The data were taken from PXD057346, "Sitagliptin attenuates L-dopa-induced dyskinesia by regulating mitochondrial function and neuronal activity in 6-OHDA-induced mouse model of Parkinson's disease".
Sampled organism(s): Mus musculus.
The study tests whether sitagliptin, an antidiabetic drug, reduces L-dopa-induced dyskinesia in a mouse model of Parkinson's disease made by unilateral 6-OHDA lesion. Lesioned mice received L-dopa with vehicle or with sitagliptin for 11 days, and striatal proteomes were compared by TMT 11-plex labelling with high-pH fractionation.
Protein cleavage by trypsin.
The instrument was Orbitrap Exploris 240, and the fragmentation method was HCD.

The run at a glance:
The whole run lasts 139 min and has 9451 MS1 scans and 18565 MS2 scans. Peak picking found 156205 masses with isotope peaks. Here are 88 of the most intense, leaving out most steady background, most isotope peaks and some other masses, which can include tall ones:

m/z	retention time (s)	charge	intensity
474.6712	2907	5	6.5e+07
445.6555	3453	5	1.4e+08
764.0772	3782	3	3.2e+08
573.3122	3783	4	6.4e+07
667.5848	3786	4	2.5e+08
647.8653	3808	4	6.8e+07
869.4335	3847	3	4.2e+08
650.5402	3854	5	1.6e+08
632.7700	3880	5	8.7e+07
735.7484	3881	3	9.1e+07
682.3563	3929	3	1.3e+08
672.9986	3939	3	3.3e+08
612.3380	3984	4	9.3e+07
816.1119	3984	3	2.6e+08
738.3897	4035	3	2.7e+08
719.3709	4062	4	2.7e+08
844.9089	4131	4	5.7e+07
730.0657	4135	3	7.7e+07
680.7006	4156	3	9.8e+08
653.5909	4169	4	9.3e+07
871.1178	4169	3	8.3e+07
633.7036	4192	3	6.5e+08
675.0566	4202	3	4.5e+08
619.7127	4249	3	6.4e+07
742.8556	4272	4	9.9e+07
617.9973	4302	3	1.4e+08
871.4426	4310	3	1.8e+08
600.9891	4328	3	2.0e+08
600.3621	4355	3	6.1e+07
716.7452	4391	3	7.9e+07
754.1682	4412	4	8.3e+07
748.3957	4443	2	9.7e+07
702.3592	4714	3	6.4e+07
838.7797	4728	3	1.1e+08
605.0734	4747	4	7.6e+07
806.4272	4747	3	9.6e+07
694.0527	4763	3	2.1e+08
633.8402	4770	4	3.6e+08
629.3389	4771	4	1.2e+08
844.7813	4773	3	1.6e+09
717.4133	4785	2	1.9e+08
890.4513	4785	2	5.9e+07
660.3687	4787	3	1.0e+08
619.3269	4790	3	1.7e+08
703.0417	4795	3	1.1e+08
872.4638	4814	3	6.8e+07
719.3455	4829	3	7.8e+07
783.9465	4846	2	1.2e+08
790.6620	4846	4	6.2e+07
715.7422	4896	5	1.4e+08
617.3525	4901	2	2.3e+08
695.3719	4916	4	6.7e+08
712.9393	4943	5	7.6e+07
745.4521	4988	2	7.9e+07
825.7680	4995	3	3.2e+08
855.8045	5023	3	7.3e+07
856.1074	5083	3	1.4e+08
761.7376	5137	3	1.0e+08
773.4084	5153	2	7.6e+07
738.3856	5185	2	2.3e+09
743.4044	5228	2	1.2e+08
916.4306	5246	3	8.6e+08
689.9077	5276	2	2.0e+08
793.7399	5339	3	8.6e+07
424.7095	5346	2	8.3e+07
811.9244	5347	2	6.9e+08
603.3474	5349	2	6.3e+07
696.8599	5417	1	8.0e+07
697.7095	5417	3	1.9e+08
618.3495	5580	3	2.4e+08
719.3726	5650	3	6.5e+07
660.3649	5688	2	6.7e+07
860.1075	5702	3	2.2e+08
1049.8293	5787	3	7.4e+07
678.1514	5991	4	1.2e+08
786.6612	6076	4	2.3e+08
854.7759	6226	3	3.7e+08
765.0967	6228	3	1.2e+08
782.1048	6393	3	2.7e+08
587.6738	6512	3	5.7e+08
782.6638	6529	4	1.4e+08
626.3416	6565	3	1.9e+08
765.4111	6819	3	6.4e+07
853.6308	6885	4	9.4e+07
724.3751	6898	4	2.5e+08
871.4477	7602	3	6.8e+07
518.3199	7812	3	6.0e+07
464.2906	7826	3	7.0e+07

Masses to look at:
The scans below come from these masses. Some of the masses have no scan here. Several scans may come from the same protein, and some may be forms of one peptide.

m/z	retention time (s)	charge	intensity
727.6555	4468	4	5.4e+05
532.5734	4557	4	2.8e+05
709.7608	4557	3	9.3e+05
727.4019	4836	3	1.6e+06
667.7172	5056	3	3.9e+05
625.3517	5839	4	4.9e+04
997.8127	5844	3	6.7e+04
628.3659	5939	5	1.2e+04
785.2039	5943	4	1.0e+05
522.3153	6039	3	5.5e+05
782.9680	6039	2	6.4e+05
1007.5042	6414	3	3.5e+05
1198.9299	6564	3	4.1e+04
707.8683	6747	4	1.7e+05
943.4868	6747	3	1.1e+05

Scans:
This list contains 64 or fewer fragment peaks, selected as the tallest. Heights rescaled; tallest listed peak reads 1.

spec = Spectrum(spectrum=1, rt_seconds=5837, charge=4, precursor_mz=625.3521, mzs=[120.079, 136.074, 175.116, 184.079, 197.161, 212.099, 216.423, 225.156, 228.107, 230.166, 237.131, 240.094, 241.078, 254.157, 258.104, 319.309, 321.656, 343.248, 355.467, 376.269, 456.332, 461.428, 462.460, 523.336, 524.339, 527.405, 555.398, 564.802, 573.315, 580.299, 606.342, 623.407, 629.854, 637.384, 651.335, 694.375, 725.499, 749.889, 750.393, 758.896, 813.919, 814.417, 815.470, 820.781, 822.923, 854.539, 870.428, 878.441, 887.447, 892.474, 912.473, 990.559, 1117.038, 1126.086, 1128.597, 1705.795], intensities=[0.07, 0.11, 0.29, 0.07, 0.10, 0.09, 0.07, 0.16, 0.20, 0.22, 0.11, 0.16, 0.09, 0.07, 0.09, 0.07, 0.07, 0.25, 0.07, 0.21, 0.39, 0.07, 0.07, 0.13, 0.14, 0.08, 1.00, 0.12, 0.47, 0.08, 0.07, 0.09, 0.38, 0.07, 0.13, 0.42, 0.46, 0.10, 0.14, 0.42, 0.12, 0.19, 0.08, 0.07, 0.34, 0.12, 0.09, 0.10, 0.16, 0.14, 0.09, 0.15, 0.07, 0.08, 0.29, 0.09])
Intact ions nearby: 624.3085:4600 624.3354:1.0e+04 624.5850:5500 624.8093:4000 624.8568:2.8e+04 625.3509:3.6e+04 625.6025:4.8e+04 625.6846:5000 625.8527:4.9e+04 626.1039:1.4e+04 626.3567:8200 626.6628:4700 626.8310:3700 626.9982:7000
What each peak is:
- 175.116: y1
- 580.299: y4
- 651.335: y5
- 892.474: y7
- 573.315: y9^2
- 629.854: y10^2
- 694.375: y11^2
- 758.896: y12^2
- 822.923: y13^2
- 887.447: y14^2
- 343.248: b1
- 456.332: b2
- 555.398: b3
- 725.499: b5
- 854.539: b6
- 1128.597: y9-NH3
- 564.802: y9-NH3^2
- 749.889: y12-H2O^2
- 813.919: y13-H2O^2
- 814.417: y13-NH3^2
- 878.441: y14-H2O^2
- 527.405: a3
- 240.094: int. EQ-H2O
- 254.157: int. PR
- 258.104: int. EQ
- 136.074: immonium Y
- 230.166: whole tag
- 750.393: y12-H2O^2 13C
ID: [TMT6plex]-LIVAVEQEEIPRLQALYER
Estimated confidence: confident
Next best: none

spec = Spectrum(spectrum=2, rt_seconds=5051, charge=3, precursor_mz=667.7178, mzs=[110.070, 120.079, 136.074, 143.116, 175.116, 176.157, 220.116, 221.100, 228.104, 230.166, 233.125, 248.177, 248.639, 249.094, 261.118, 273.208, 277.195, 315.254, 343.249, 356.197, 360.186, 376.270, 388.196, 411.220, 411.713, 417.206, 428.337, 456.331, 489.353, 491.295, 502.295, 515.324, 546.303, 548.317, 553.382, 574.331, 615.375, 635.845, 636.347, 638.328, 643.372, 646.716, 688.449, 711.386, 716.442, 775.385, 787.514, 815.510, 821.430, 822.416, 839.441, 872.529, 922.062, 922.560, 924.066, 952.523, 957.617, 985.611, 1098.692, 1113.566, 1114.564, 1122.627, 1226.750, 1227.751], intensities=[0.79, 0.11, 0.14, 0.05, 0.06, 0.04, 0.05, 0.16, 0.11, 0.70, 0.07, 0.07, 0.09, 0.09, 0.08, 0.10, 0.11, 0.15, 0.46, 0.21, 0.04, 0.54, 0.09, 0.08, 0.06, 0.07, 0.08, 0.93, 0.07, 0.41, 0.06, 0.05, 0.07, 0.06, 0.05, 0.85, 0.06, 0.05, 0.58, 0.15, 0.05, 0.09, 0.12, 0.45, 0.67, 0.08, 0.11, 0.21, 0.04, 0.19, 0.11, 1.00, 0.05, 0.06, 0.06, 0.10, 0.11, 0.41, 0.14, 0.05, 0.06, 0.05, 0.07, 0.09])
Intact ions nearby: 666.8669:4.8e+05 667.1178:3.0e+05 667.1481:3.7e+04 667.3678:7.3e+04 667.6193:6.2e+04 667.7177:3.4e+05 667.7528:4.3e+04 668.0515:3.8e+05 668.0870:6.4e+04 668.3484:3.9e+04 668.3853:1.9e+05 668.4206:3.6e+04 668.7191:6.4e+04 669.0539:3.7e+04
What each peak is:
- 376.270: y1
- 491.295: y2
- 638.328: y3
- 775.385: y4
- 388.196: y4^2
- 343.249: b1
- 456.331: b2
- 553.382: b3
- 716.442: b4
- 815.510: b5
- 872.529: b6
- 985.611: b7
- 1098.692: b8
- 1226.750: b9
- 574.331: y3-CH4SO
- 711.386: y4-CH4SO
- 356.197: y4-CH4SO^2
- 839.441: y5-CH4SO
- 952.523: y6-CH4SO
- 1122.627: y8-CH4SO
- 821.430: y12-NH3^2
- 315.254: a1
- 428.337: a2
- 688.449: a4
- 787.514: a5
- 957.617: a7
- 233.125: int. PY-CO
- 261.118: int. PY
- 360.186: int. PYV
- 417.206: int. PYVG
- 643.372: int. PYVGLL
- 110.070: immonium H
- 136.074: immonium Y
- 230.166: whole tag
- 1227.751: b9 13C
ID: [TMT6plex]-LLPYVGLLQHM[Oxidation]DK[TMT6plex]
Estimated confidence: confident
Next best: none

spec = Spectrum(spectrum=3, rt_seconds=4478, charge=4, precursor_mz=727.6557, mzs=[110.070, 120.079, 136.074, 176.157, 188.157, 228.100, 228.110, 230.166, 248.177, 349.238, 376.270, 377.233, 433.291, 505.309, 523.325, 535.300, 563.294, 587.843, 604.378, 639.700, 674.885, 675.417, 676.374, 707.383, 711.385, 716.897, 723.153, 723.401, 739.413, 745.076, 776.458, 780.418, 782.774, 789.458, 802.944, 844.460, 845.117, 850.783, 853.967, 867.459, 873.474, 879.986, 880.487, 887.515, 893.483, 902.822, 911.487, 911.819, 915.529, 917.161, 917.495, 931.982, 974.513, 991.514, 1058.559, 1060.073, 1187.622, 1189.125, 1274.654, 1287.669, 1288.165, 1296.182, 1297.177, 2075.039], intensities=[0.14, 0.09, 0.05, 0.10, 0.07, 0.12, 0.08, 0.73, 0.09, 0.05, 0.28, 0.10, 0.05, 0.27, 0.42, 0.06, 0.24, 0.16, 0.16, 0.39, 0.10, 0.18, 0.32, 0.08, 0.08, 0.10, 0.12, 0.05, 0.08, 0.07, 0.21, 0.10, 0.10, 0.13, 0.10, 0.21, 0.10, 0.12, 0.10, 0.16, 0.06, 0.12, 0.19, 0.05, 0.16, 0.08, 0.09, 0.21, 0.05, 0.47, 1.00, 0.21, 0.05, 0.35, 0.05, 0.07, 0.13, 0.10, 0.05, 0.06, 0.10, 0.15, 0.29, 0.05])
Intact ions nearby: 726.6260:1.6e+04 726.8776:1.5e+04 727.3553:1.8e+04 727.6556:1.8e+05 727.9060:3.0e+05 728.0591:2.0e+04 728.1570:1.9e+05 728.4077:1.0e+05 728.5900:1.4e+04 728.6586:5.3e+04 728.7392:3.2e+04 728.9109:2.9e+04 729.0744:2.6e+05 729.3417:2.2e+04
What each peak is:
- 376.270: y1
- 505.309: y2
- 604.378: y3
- 675.417: y4
- 776.458: y5
- 523.325: y7^2
- 587.843: y8^2
- 780.418: y11^2
- 639.700: y12^3
- 1060.073: y14^2
- 844.460: y18^3
- 377.233: b1
- 563.294: b3
- 676.374: b4
- 789.458: b5
- 991.514: b7
- 674.885: b8^2
- 802.944: b10^2
- 867.459: b11^2
- 931.982: b12^2
- 711.385: b14^3
- 915.529: y6-NH3
- 707.383: y10-H2O^2
- 349.238: a1
- 535.300: a3
- 723.153: prec-H2O^4
- 723.401: prec-NH3^4
- 120.079: immonium F
- 230.166: whole tag
ID: [TMT6plex]-FGELLSDK[TMT6plex]QQEELRTAVEK[TMT6plex]
Estimated confidence: confident
Next best: none

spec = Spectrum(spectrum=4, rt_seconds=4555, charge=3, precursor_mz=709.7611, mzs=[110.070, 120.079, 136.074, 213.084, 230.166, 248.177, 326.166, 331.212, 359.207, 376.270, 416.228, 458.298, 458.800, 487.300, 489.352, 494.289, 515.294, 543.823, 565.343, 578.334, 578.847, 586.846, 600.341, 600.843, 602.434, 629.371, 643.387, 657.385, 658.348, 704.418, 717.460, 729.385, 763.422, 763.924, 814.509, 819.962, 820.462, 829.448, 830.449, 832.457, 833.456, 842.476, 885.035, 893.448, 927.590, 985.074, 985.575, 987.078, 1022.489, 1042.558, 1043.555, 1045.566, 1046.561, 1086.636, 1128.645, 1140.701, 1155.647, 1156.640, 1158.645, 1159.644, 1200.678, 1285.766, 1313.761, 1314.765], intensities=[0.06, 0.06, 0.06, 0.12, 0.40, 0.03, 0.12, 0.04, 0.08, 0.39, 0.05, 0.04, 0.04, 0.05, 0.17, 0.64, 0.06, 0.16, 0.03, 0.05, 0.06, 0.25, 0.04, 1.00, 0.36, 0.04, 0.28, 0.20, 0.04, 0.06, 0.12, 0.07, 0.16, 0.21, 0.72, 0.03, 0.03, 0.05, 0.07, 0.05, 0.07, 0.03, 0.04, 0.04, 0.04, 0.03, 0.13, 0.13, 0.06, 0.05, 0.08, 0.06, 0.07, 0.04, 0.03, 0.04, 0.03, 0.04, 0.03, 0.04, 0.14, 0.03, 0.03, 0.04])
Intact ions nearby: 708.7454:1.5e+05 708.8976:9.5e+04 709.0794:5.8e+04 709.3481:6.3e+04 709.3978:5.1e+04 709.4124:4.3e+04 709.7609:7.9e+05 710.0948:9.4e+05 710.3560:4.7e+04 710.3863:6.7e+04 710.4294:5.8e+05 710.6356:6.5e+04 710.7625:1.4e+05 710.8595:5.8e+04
What each peak is:
- 376.270: y1
- 489.352: y2
- 602.434: y3
- 717.460: y4
- 814.509: y5
- 927.590: y6
- 1140.701: y8
- 885.035: y12^2
- 359.207: b1
- 416.228: b2
- 515.294: b3
- 494.289: b5^2
- 1086.636: b6
- 543.823: b6^2
- 1200.678: b7
- 600.843: b7^2
- 1313.761: b8
- 657.385: b8^2
- 763.422: b10^2
- 819.962: b11^2
- 331.212: a1
- 487.300: a3
- 1285.766: a8
- 213.084: int. PD
- 326.166: int. IPD
- 629.371: int. GVK[TMT6plex]D
- 230.166: whole tag
- 763.924: b10^2 13C
- 820.462: b11^2 13C
- 1314.765: b8 13C
ID: [TMT6plex]-EGVK[TMT6plex]DVNIPDLIK[TMT6plex]
Estimated confidence: confident
Next best: none

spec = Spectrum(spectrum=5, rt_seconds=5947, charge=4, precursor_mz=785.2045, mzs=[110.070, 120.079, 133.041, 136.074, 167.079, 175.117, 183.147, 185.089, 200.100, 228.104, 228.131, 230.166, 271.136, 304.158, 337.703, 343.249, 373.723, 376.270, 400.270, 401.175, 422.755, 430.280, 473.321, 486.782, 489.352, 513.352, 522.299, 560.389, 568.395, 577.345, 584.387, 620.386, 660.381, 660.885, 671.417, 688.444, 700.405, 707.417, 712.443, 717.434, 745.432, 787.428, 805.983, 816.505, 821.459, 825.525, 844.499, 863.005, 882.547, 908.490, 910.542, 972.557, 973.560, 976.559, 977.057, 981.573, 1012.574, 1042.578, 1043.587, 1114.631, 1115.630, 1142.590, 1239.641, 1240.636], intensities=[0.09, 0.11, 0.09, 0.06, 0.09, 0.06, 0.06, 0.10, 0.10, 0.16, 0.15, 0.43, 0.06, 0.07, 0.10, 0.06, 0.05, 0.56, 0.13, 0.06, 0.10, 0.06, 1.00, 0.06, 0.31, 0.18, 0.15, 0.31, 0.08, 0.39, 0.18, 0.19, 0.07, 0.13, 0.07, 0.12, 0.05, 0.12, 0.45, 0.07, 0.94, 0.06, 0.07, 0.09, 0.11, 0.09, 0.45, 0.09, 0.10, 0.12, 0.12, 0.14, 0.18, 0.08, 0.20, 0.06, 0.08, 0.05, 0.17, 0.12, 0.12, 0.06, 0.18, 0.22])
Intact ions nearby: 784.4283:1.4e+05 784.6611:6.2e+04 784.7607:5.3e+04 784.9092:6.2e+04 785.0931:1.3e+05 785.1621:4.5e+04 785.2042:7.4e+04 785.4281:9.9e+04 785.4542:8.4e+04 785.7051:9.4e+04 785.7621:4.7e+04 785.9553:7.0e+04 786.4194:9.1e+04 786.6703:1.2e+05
What each peak is:
- 376.270: y1
- 489.352: y2
- 560.389: y3
- 688.444: y4
- 400.270: b2
- 513.352: b3
- 584.387: b4
- 712.443: b5
- 825.525: b6
- 882.547: b7
- 1042.578: b8
- 976.559: b14^2
- 671.417: y4-NH3
- 271.136: int. AQA
- 568.395: int. PIK[TMT6plex]
- 700.405: int. K[TMT6plex]NLD
- 910.542: int. PIK[TMT6plex]NLD
- 133.041: immonium C(cam)
- 230.166: whole tag
ID: [TMT6plex]-AVLAQLGC[Carbamidomethyl]PIK[TMT6plex]NLDALENAQAIK[TMT6plex]
Estimated confidence: confident
Next best: none

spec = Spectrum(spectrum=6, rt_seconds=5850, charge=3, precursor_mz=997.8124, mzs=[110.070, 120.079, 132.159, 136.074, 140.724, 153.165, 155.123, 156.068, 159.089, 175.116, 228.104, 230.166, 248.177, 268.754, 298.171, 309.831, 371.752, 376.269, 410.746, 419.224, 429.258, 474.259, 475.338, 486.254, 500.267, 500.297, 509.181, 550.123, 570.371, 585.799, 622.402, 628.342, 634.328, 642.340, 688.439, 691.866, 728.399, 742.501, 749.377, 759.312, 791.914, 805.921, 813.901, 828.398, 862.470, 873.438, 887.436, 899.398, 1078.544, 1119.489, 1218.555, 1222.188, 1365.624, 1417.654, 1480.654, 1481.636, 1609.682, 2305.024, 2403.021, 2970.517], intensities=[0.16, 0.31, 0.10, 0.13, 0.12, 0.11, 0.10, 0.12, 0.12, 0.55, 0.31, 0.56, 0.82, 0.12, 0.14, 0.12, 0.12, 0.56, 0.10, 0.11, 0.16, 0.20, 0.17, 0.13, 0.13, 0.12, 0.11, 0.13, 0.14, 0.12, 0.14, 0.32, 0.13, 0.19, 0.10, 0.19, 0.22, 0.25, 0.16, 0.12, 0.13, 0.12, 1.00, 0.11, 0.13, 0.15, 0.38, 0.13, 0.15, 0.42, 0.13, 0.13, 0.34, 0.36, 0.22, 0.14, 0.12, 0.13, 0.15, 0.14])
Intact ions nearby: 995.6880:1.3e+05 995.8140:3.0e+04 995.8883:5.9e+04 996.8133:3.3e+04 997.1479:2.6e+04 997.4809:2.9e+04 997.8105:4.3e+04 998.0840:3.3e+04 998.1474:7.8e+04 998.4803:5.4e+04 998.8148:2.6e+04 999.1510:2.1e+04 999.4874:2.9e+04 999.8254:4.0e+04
What each peak is:
- 175.116: y1
- 474.259: y4
- 1119.489: y11
- 1218.555: y12
- 1365.624: y13
- 1480.654: y14
- 1609.682: y15
- 429.258: b2
- 500.297: b3
- 728.399: b5
- 500.267: b7^2
- 585.799: b9^2
- 642.340: b10^2
- 691.866: b11^2
- 813.901: b13^2
- 887.436: b14^2
- 120.079: immonium F
- 230.166: whole tag
ID: [TMT6plex]-AQALDRDGNLVEDFVFDGGT[Dehydrated]GEIADR
Estimated confidence: unlikely
Next best: [TMT6plex]-AQALDRDGNLVEDFVFD[Dehydrated]GGTGEIADR - unlikely; [TMT6plex]-AQALDRDGNLVEDFVFDGGTGE[Dehydrated]IADR - unlikely
The site of the modification is ambiguous.

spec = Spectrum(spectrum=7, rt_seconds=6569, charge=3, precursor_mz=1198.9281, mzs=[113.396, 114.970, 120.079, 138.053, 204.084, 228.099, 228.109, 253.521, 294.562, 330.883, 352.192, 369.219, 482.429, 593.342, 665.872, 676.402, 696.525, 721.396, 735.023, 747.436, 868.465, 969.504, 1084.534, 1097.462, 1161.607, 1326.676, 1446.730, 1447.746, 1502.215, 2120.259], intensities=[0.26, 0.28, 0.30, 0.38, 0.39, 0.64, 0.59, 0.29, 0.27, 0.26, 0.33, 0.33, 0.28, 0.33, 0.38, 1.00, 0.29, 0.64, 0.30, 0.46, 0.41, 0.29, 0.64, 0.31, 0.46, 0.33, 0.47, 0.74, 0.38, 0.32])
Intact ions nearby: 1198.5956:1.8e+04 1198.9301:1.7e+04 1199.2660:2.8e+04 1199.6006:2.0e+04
What each peak is:
- 369.219: y3
- 676.402: y6
- 747.436: y7
- 1161.607: y11
- 1446.730: y14
- 593.342: b3
- 721.396: b5
- 868.465: b6
- 969.504: b7
- 1084.534: b8
- 352.192: y3-NH3
- 120.079: immonium F
ID: [TMT6plex]-LSYGAFTN[Deamidated]QIFASTSTDLPTSPTSEAPPLPPR isolated at M+1
Estimated confidence: likely
Next best: [TMT6plex]-LSYGAFTN[Deamidated]Q[Deamidated]IFASTSTDLPTSPTSEAPPLPPR - unlikely
A deamidated peptide is hard to tell from a heavier isotope of the unmodified one.

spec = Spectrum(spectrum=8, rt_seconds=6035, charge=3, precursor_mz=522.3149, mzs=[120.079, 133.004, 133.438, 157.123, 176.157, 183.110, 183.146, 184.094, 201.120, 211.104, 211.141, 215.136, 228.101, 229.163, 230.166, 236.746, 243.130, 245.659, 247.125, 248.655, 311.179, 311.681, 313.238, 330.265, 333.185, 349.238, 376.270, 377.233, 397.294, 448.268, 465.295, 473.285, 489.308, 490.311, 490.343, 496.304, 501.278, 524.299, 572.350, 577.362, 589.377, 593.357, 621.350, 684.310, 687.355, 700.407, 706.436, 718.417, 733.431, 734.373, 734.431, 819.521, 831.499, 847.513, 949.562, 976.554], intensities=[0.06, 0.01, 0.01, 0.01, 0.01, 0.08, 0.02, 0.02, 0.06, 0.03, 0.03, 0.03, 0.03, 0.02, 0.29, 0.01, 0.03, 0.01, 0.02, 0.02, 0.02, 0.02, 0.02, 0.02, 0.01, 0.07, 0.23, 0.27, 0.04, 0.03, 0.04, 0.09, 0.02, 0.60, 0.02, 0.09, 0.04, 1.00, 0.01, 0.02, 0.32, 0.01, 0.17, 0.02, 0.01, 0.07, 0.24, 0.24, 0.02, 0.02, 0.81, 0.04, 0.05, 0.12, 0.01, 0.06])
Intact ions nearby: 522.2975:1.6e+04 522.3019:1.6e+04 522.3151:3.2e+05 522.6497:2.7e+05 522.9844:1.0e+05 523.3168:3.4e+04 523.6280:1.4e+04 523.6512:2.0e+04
What each peak is:
- 376.270: y1
- 490.311: y2
- 245.659: y2^2
- 589.377: y3
- 718.417: y4
- 831.499: y5
- 377.233: b1
- 524.299: b2
- 621.350: b3
- 734.431: b4
- 847.513: b5
- 976.554: b6
- 473.285: y2-NH3
- 572.350: y3-NH3
- 700.407: y4-H2O
- 349.238: a1
- 496.304: a2
- 593.357: a3
- 706.436: a4
- 819.521: a5
- 183.146: int. PL-CO
- 211.141: int. PL
- 215.136: int. IE-CO
- 243.130: int. IE
- 120.079: immonium F
- 230.166: whole tag
ID: [TMT6plex]-FFPLIEVNK[TMT6plex]
Estimated confidence: confident
Next best: none

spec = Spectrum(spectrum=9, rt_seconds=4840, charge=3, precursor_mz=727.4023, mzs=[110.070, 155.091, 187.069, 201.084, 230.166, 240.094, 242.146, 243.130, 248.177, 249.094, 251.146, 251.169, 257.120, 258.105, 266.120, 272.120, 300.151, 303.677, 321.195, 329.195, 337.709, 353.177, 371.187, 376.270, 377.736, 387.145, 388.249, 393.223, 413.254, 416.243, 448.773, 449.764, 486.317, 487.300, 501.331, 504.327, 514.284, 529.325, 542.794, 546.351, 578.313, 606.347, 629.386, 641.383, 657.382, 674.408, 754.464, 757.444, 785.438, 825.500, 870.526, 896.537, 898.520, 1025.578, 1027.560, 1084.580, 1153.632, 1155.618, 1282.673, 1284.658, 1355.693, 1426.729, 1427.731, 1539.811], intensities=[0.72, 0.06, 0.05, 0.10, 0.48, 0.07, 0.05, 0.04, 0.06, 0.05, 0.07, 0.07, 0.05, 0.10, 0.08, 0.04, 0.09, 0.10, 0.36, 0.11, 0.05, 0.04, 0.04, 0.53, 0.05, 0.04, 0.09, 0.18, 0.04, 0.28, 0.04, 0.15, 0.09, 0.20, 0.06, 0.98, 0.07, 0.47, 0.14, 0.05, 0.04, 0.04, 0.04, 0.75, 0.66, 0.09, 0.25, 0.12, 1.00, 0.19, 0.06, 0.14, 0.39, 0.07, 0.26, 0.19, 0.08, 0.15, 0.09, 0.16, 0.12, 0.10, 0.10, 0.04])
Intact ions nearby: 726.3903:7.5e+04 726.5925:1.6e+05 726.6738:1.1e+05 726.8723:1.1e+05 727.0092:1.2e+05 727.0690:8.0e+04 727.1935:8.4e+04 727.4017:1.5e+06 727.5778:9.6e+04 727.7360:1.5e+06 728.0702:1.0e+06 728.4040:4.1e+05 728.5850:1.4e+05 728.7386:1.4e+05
What each peak is:
- 376.270: y1
- 504.327: y2
- 641.383: y3
- 321.195: y3^2
- 754.464: y4
- 377.736: y4^2
- 825.500: y5
- 413.254: y5^2
- 896.537: y6
- 448.773: y6^2
- 1025.578: y7
- 1153.632: y9
- 1282.673: y10
- 416.243: b1
- 529.325: b2
- 657.382: b3
- 785.438: b4
- 898.520: b5
- 1027.560: b6
- 1084.580: b7
- 1155.618: b8
- 1284.658: b9
- 1355.693: b10
- 1426.729: b11
- 1539.811: b12
- 486.317: y2-H2O
- 487.300: y2-NH3
- 388.249: a1
- 501.331: a2
- 629.386: a3
- 757.444: a4
- 870.526: a5
- 187.069: int. EG
- 201.084: int. AE
- 240.094: int. EGA-H2O
- 242.146: int. IQ
- 243.130: int. IE
- 251.146: int. LH
- 257.120: int. QQ
- 258.105: int. EGA
- 266.120: int. HQ
- 272.120: int. AEA
- 300.151: int. IEG
- 353.177: int. QIE-H2O
- 371.187: int. QIE
- 387.145: int. EGAE
- 110.070: immonium H
- 230.166: whole tag
- 1427.731: b11 13C
ID: [TMT6plex]-WIQQIEGAEAALHQK[TMT6plex]
Estimated confidence: confident
Next best: none

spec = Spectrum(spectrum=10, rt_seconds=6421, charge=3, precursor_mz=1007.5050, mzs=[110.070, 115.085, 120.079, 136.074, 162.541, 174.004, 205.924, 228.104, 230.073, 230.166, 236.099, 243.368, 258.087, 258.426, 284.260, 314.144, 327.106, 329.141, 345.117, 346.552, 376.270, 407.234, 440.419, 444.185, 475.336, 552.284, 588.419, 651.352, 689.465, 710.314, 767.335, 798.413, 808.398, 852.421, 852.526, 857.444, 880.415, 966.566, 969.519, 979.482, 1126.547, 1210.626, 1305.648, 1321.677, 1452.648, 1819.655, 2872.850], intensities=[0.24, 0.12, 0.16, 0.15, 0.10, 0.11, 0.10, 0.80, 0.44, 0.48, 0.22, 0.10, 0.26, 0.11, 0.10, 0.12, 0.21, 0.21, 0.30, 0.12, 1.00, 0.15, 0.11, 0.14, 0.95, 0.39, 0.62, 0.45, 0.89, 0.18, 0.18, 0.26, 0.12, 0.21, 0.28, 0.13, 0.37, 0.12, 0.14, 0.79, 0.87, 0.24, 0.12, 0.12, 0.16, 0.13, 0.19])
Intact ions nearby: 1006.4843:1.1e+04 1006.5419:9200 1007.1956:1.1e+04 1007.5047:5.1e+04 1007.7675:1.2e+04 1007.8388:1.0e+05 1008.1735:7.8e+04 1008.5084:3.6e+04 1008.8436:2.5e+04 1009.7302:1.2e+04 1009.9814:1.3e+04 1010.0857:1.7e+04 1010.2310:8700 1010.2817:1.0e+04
What each peak is:
- 376.270: y1
- 475.336: y2
- 588.419: y3
- 689.465: y4
- 852.526: y5
- 966.566: y6
- 1210.626: y8
- 230.073: b2
- 329.141: b3
- 710.314: b6
- 767.335: b7
- 880.415: b8
- 979.482: b9
- 1126.547: b10
- 1452.648: b13-H2O
- 852.421: a8
- 258.087: int. PC[Carbamidomethyl]
- 327.106: int. PC[Carbamidomethyl]S-H2O
- 345.117: int. PC[Carbamidomethyl]S
- 407.234: int. HGLV
- 444.185: int. PC[Carbamidomethyl]SV
- 552.284: int. PFHGL
- 651.352: int. PFHGLV
- 110.070: immonium H
- 120.079: immonium F
- 136.074: immonium Y
- 230.166: whole tag
ID: DNVPFHGLVFPC[Carbamidomethyl]SVLGAEDNYTLVK[TMT6plex]
Estimated confidence: confident
Next best: none

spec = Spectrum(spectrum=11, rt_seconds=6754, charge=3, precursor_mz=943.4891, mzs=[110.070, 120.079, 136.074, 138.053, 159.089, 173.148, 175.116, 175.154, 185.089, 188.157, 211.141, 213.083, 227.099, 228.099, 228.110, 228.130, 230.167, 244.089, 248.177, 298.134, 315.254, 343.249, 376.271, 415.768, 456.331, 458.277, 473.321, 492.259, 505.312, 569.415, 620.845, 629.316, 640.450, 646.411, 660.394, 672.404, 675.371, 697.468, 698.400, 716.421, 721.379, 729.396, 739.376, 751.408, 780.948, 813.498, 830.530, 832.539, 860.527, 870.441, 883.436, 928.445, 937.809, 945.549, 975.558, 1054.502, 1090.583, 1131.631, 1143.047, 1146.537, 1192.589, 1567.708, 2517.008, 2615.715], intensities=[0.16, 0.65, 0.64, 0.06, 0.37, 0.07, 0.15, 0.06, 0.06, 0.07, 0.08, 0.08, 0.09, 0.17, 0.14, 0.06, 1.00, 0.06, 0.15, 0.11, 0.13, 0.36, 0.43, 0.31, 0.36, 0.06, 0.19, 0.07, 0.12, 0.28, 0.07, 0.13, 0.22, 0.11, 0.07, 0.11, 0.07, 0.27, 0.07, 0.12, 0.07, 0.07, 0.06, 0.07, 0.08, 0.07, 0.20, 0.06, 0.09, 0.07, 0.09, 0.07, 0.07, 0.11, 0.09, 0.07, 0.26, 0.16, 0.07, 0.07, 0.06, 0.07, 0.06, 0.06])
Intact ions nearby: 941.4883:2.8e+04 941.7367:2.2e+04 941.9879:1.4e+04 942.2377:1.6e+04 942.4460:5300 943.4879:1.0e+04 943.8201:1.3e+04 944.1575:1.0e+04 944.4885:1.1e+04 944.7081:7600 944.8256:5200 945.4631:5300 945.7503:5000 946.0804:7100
What each peak is:
- 175.116: y1
- 646.411: y4
- 830.530: y6
- 415.768: y6^2
- 945.549: y7
- 1131.631: y8
- 739.376: y11^2
- 343.249: b1
- 456.331: b2
- 569.415: b3
- 640.450: b4
- 697.468: b5
- 860.527: b6
- 975.558: b7
- 1090.583: b8
- 813.498: y6-NH3
- 315.254: a1
- 832.539: a6
- 937.809: prec-NH3^3
- 120.079: immonium F
- 136.074: immonium Y
- 159.089: immonium W
- 230.167: whole tag
ID: [TMT6plex]-LLLAGYDDFNC[Carbamidomethyl]SVWDALK[TMT6plex]GGR
Estimated confidence: confident
Next best: none

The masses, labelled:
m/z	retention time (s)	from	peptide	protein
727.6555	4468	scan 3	[TMT6plex]-FGELLSDK[TMT6plex]QQEELRTAVEK[TMT6plex]	Jakmip2
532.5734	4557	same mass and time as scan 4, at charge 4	[TMT6plex]-EGVK[TMT6plex]DVNIPDLIK[TMT6plex]	Jakmip2
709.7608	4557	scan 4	[TMT6plex]-EGVK[TMT6plex]DVNIPDLIK[TMT6plex]	Jakmip2
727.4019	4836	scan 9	[TMT6plex]-WIQQIEGAEAALHQK[TMT6plex]	Jakmip2
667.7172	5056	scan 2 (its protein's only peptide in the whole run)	[TMT6plex]-LLPYVGLLQHM[Oxidation]DK[TMT6plex]	Slitrk5 (rests on one peptide)
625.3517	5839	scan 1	[TMT6plex]-LIVAVEQEEIPRLQALYER	L2hgdh
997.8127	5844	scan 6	[TMT6plex]-AQALDRDGNLVEDFVFDGGT[Dehydrated]GEIADR (only a guess)	L2hgdh, if the peptide is right
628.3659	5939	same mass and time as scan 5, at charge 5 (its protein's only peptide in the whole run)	[TMT6plex]-AVLAQLGC[Carbamidomethyl]PIK[TMT6plex]NLDALENAQAIK[TMT6plex]	Nlrx1 (rests on one peptide)
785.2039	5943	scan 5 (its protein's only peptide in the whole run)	[TMT6plex]-AVLAQLGC[Carbamidomethyl]PIK[TMT6plex]NLDALENAQAIK[TMT6plex]	Nlrx1 (rests on one peptide)
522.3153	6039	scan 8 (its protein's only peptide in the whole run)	[TMT6plex]-FFPLIEVNK[TMT6plex]	Rpa1 (rests on one peptide)
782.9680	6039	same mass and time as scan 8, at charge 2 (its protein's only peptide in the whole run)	[TMT6plex]-FFPLIEVNK[TMT6plex]	Rpa1 (rests on one peptide)
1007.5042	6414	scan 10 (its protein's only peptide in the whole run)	DNVPFHGLVFPC[Carbamidomethyl]SVLGAEDNYTLVK[TMT6plex]	Mars1 (rests on one peptide)
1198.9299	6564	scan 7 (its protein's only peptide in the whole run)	[TMT6plex]-LSYGAFTN[Deamidated]QIFASTSTDLPTSPTSEAPPLPPR isolated at M+1 (uncertain)	Asap1 (rests on one peptide)
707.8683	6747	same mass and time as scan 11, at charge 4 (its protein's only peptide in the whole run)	[TMT6plex]-LLLAGYDDFNC[Carbamidomethyl]SVWDALK[TMT6plex]GGR	Gnb4 (rests on one peptide)
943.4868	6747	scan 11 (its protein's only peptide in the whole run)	[TMT6plex]-LLLAGYDDFNC[Carbamidomethyl]SVWDALK[TMT6plex]GGR	Gnb4 (rests on one peptide)

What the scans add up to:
- Scans 3, 4 and 9: 3 peptides of Janus kinase and microtubule interacting protein 2 (Jakmip2, D3YXK0). These scans cover residues 622-634, 666-680 and 735-753 of its 820 residues.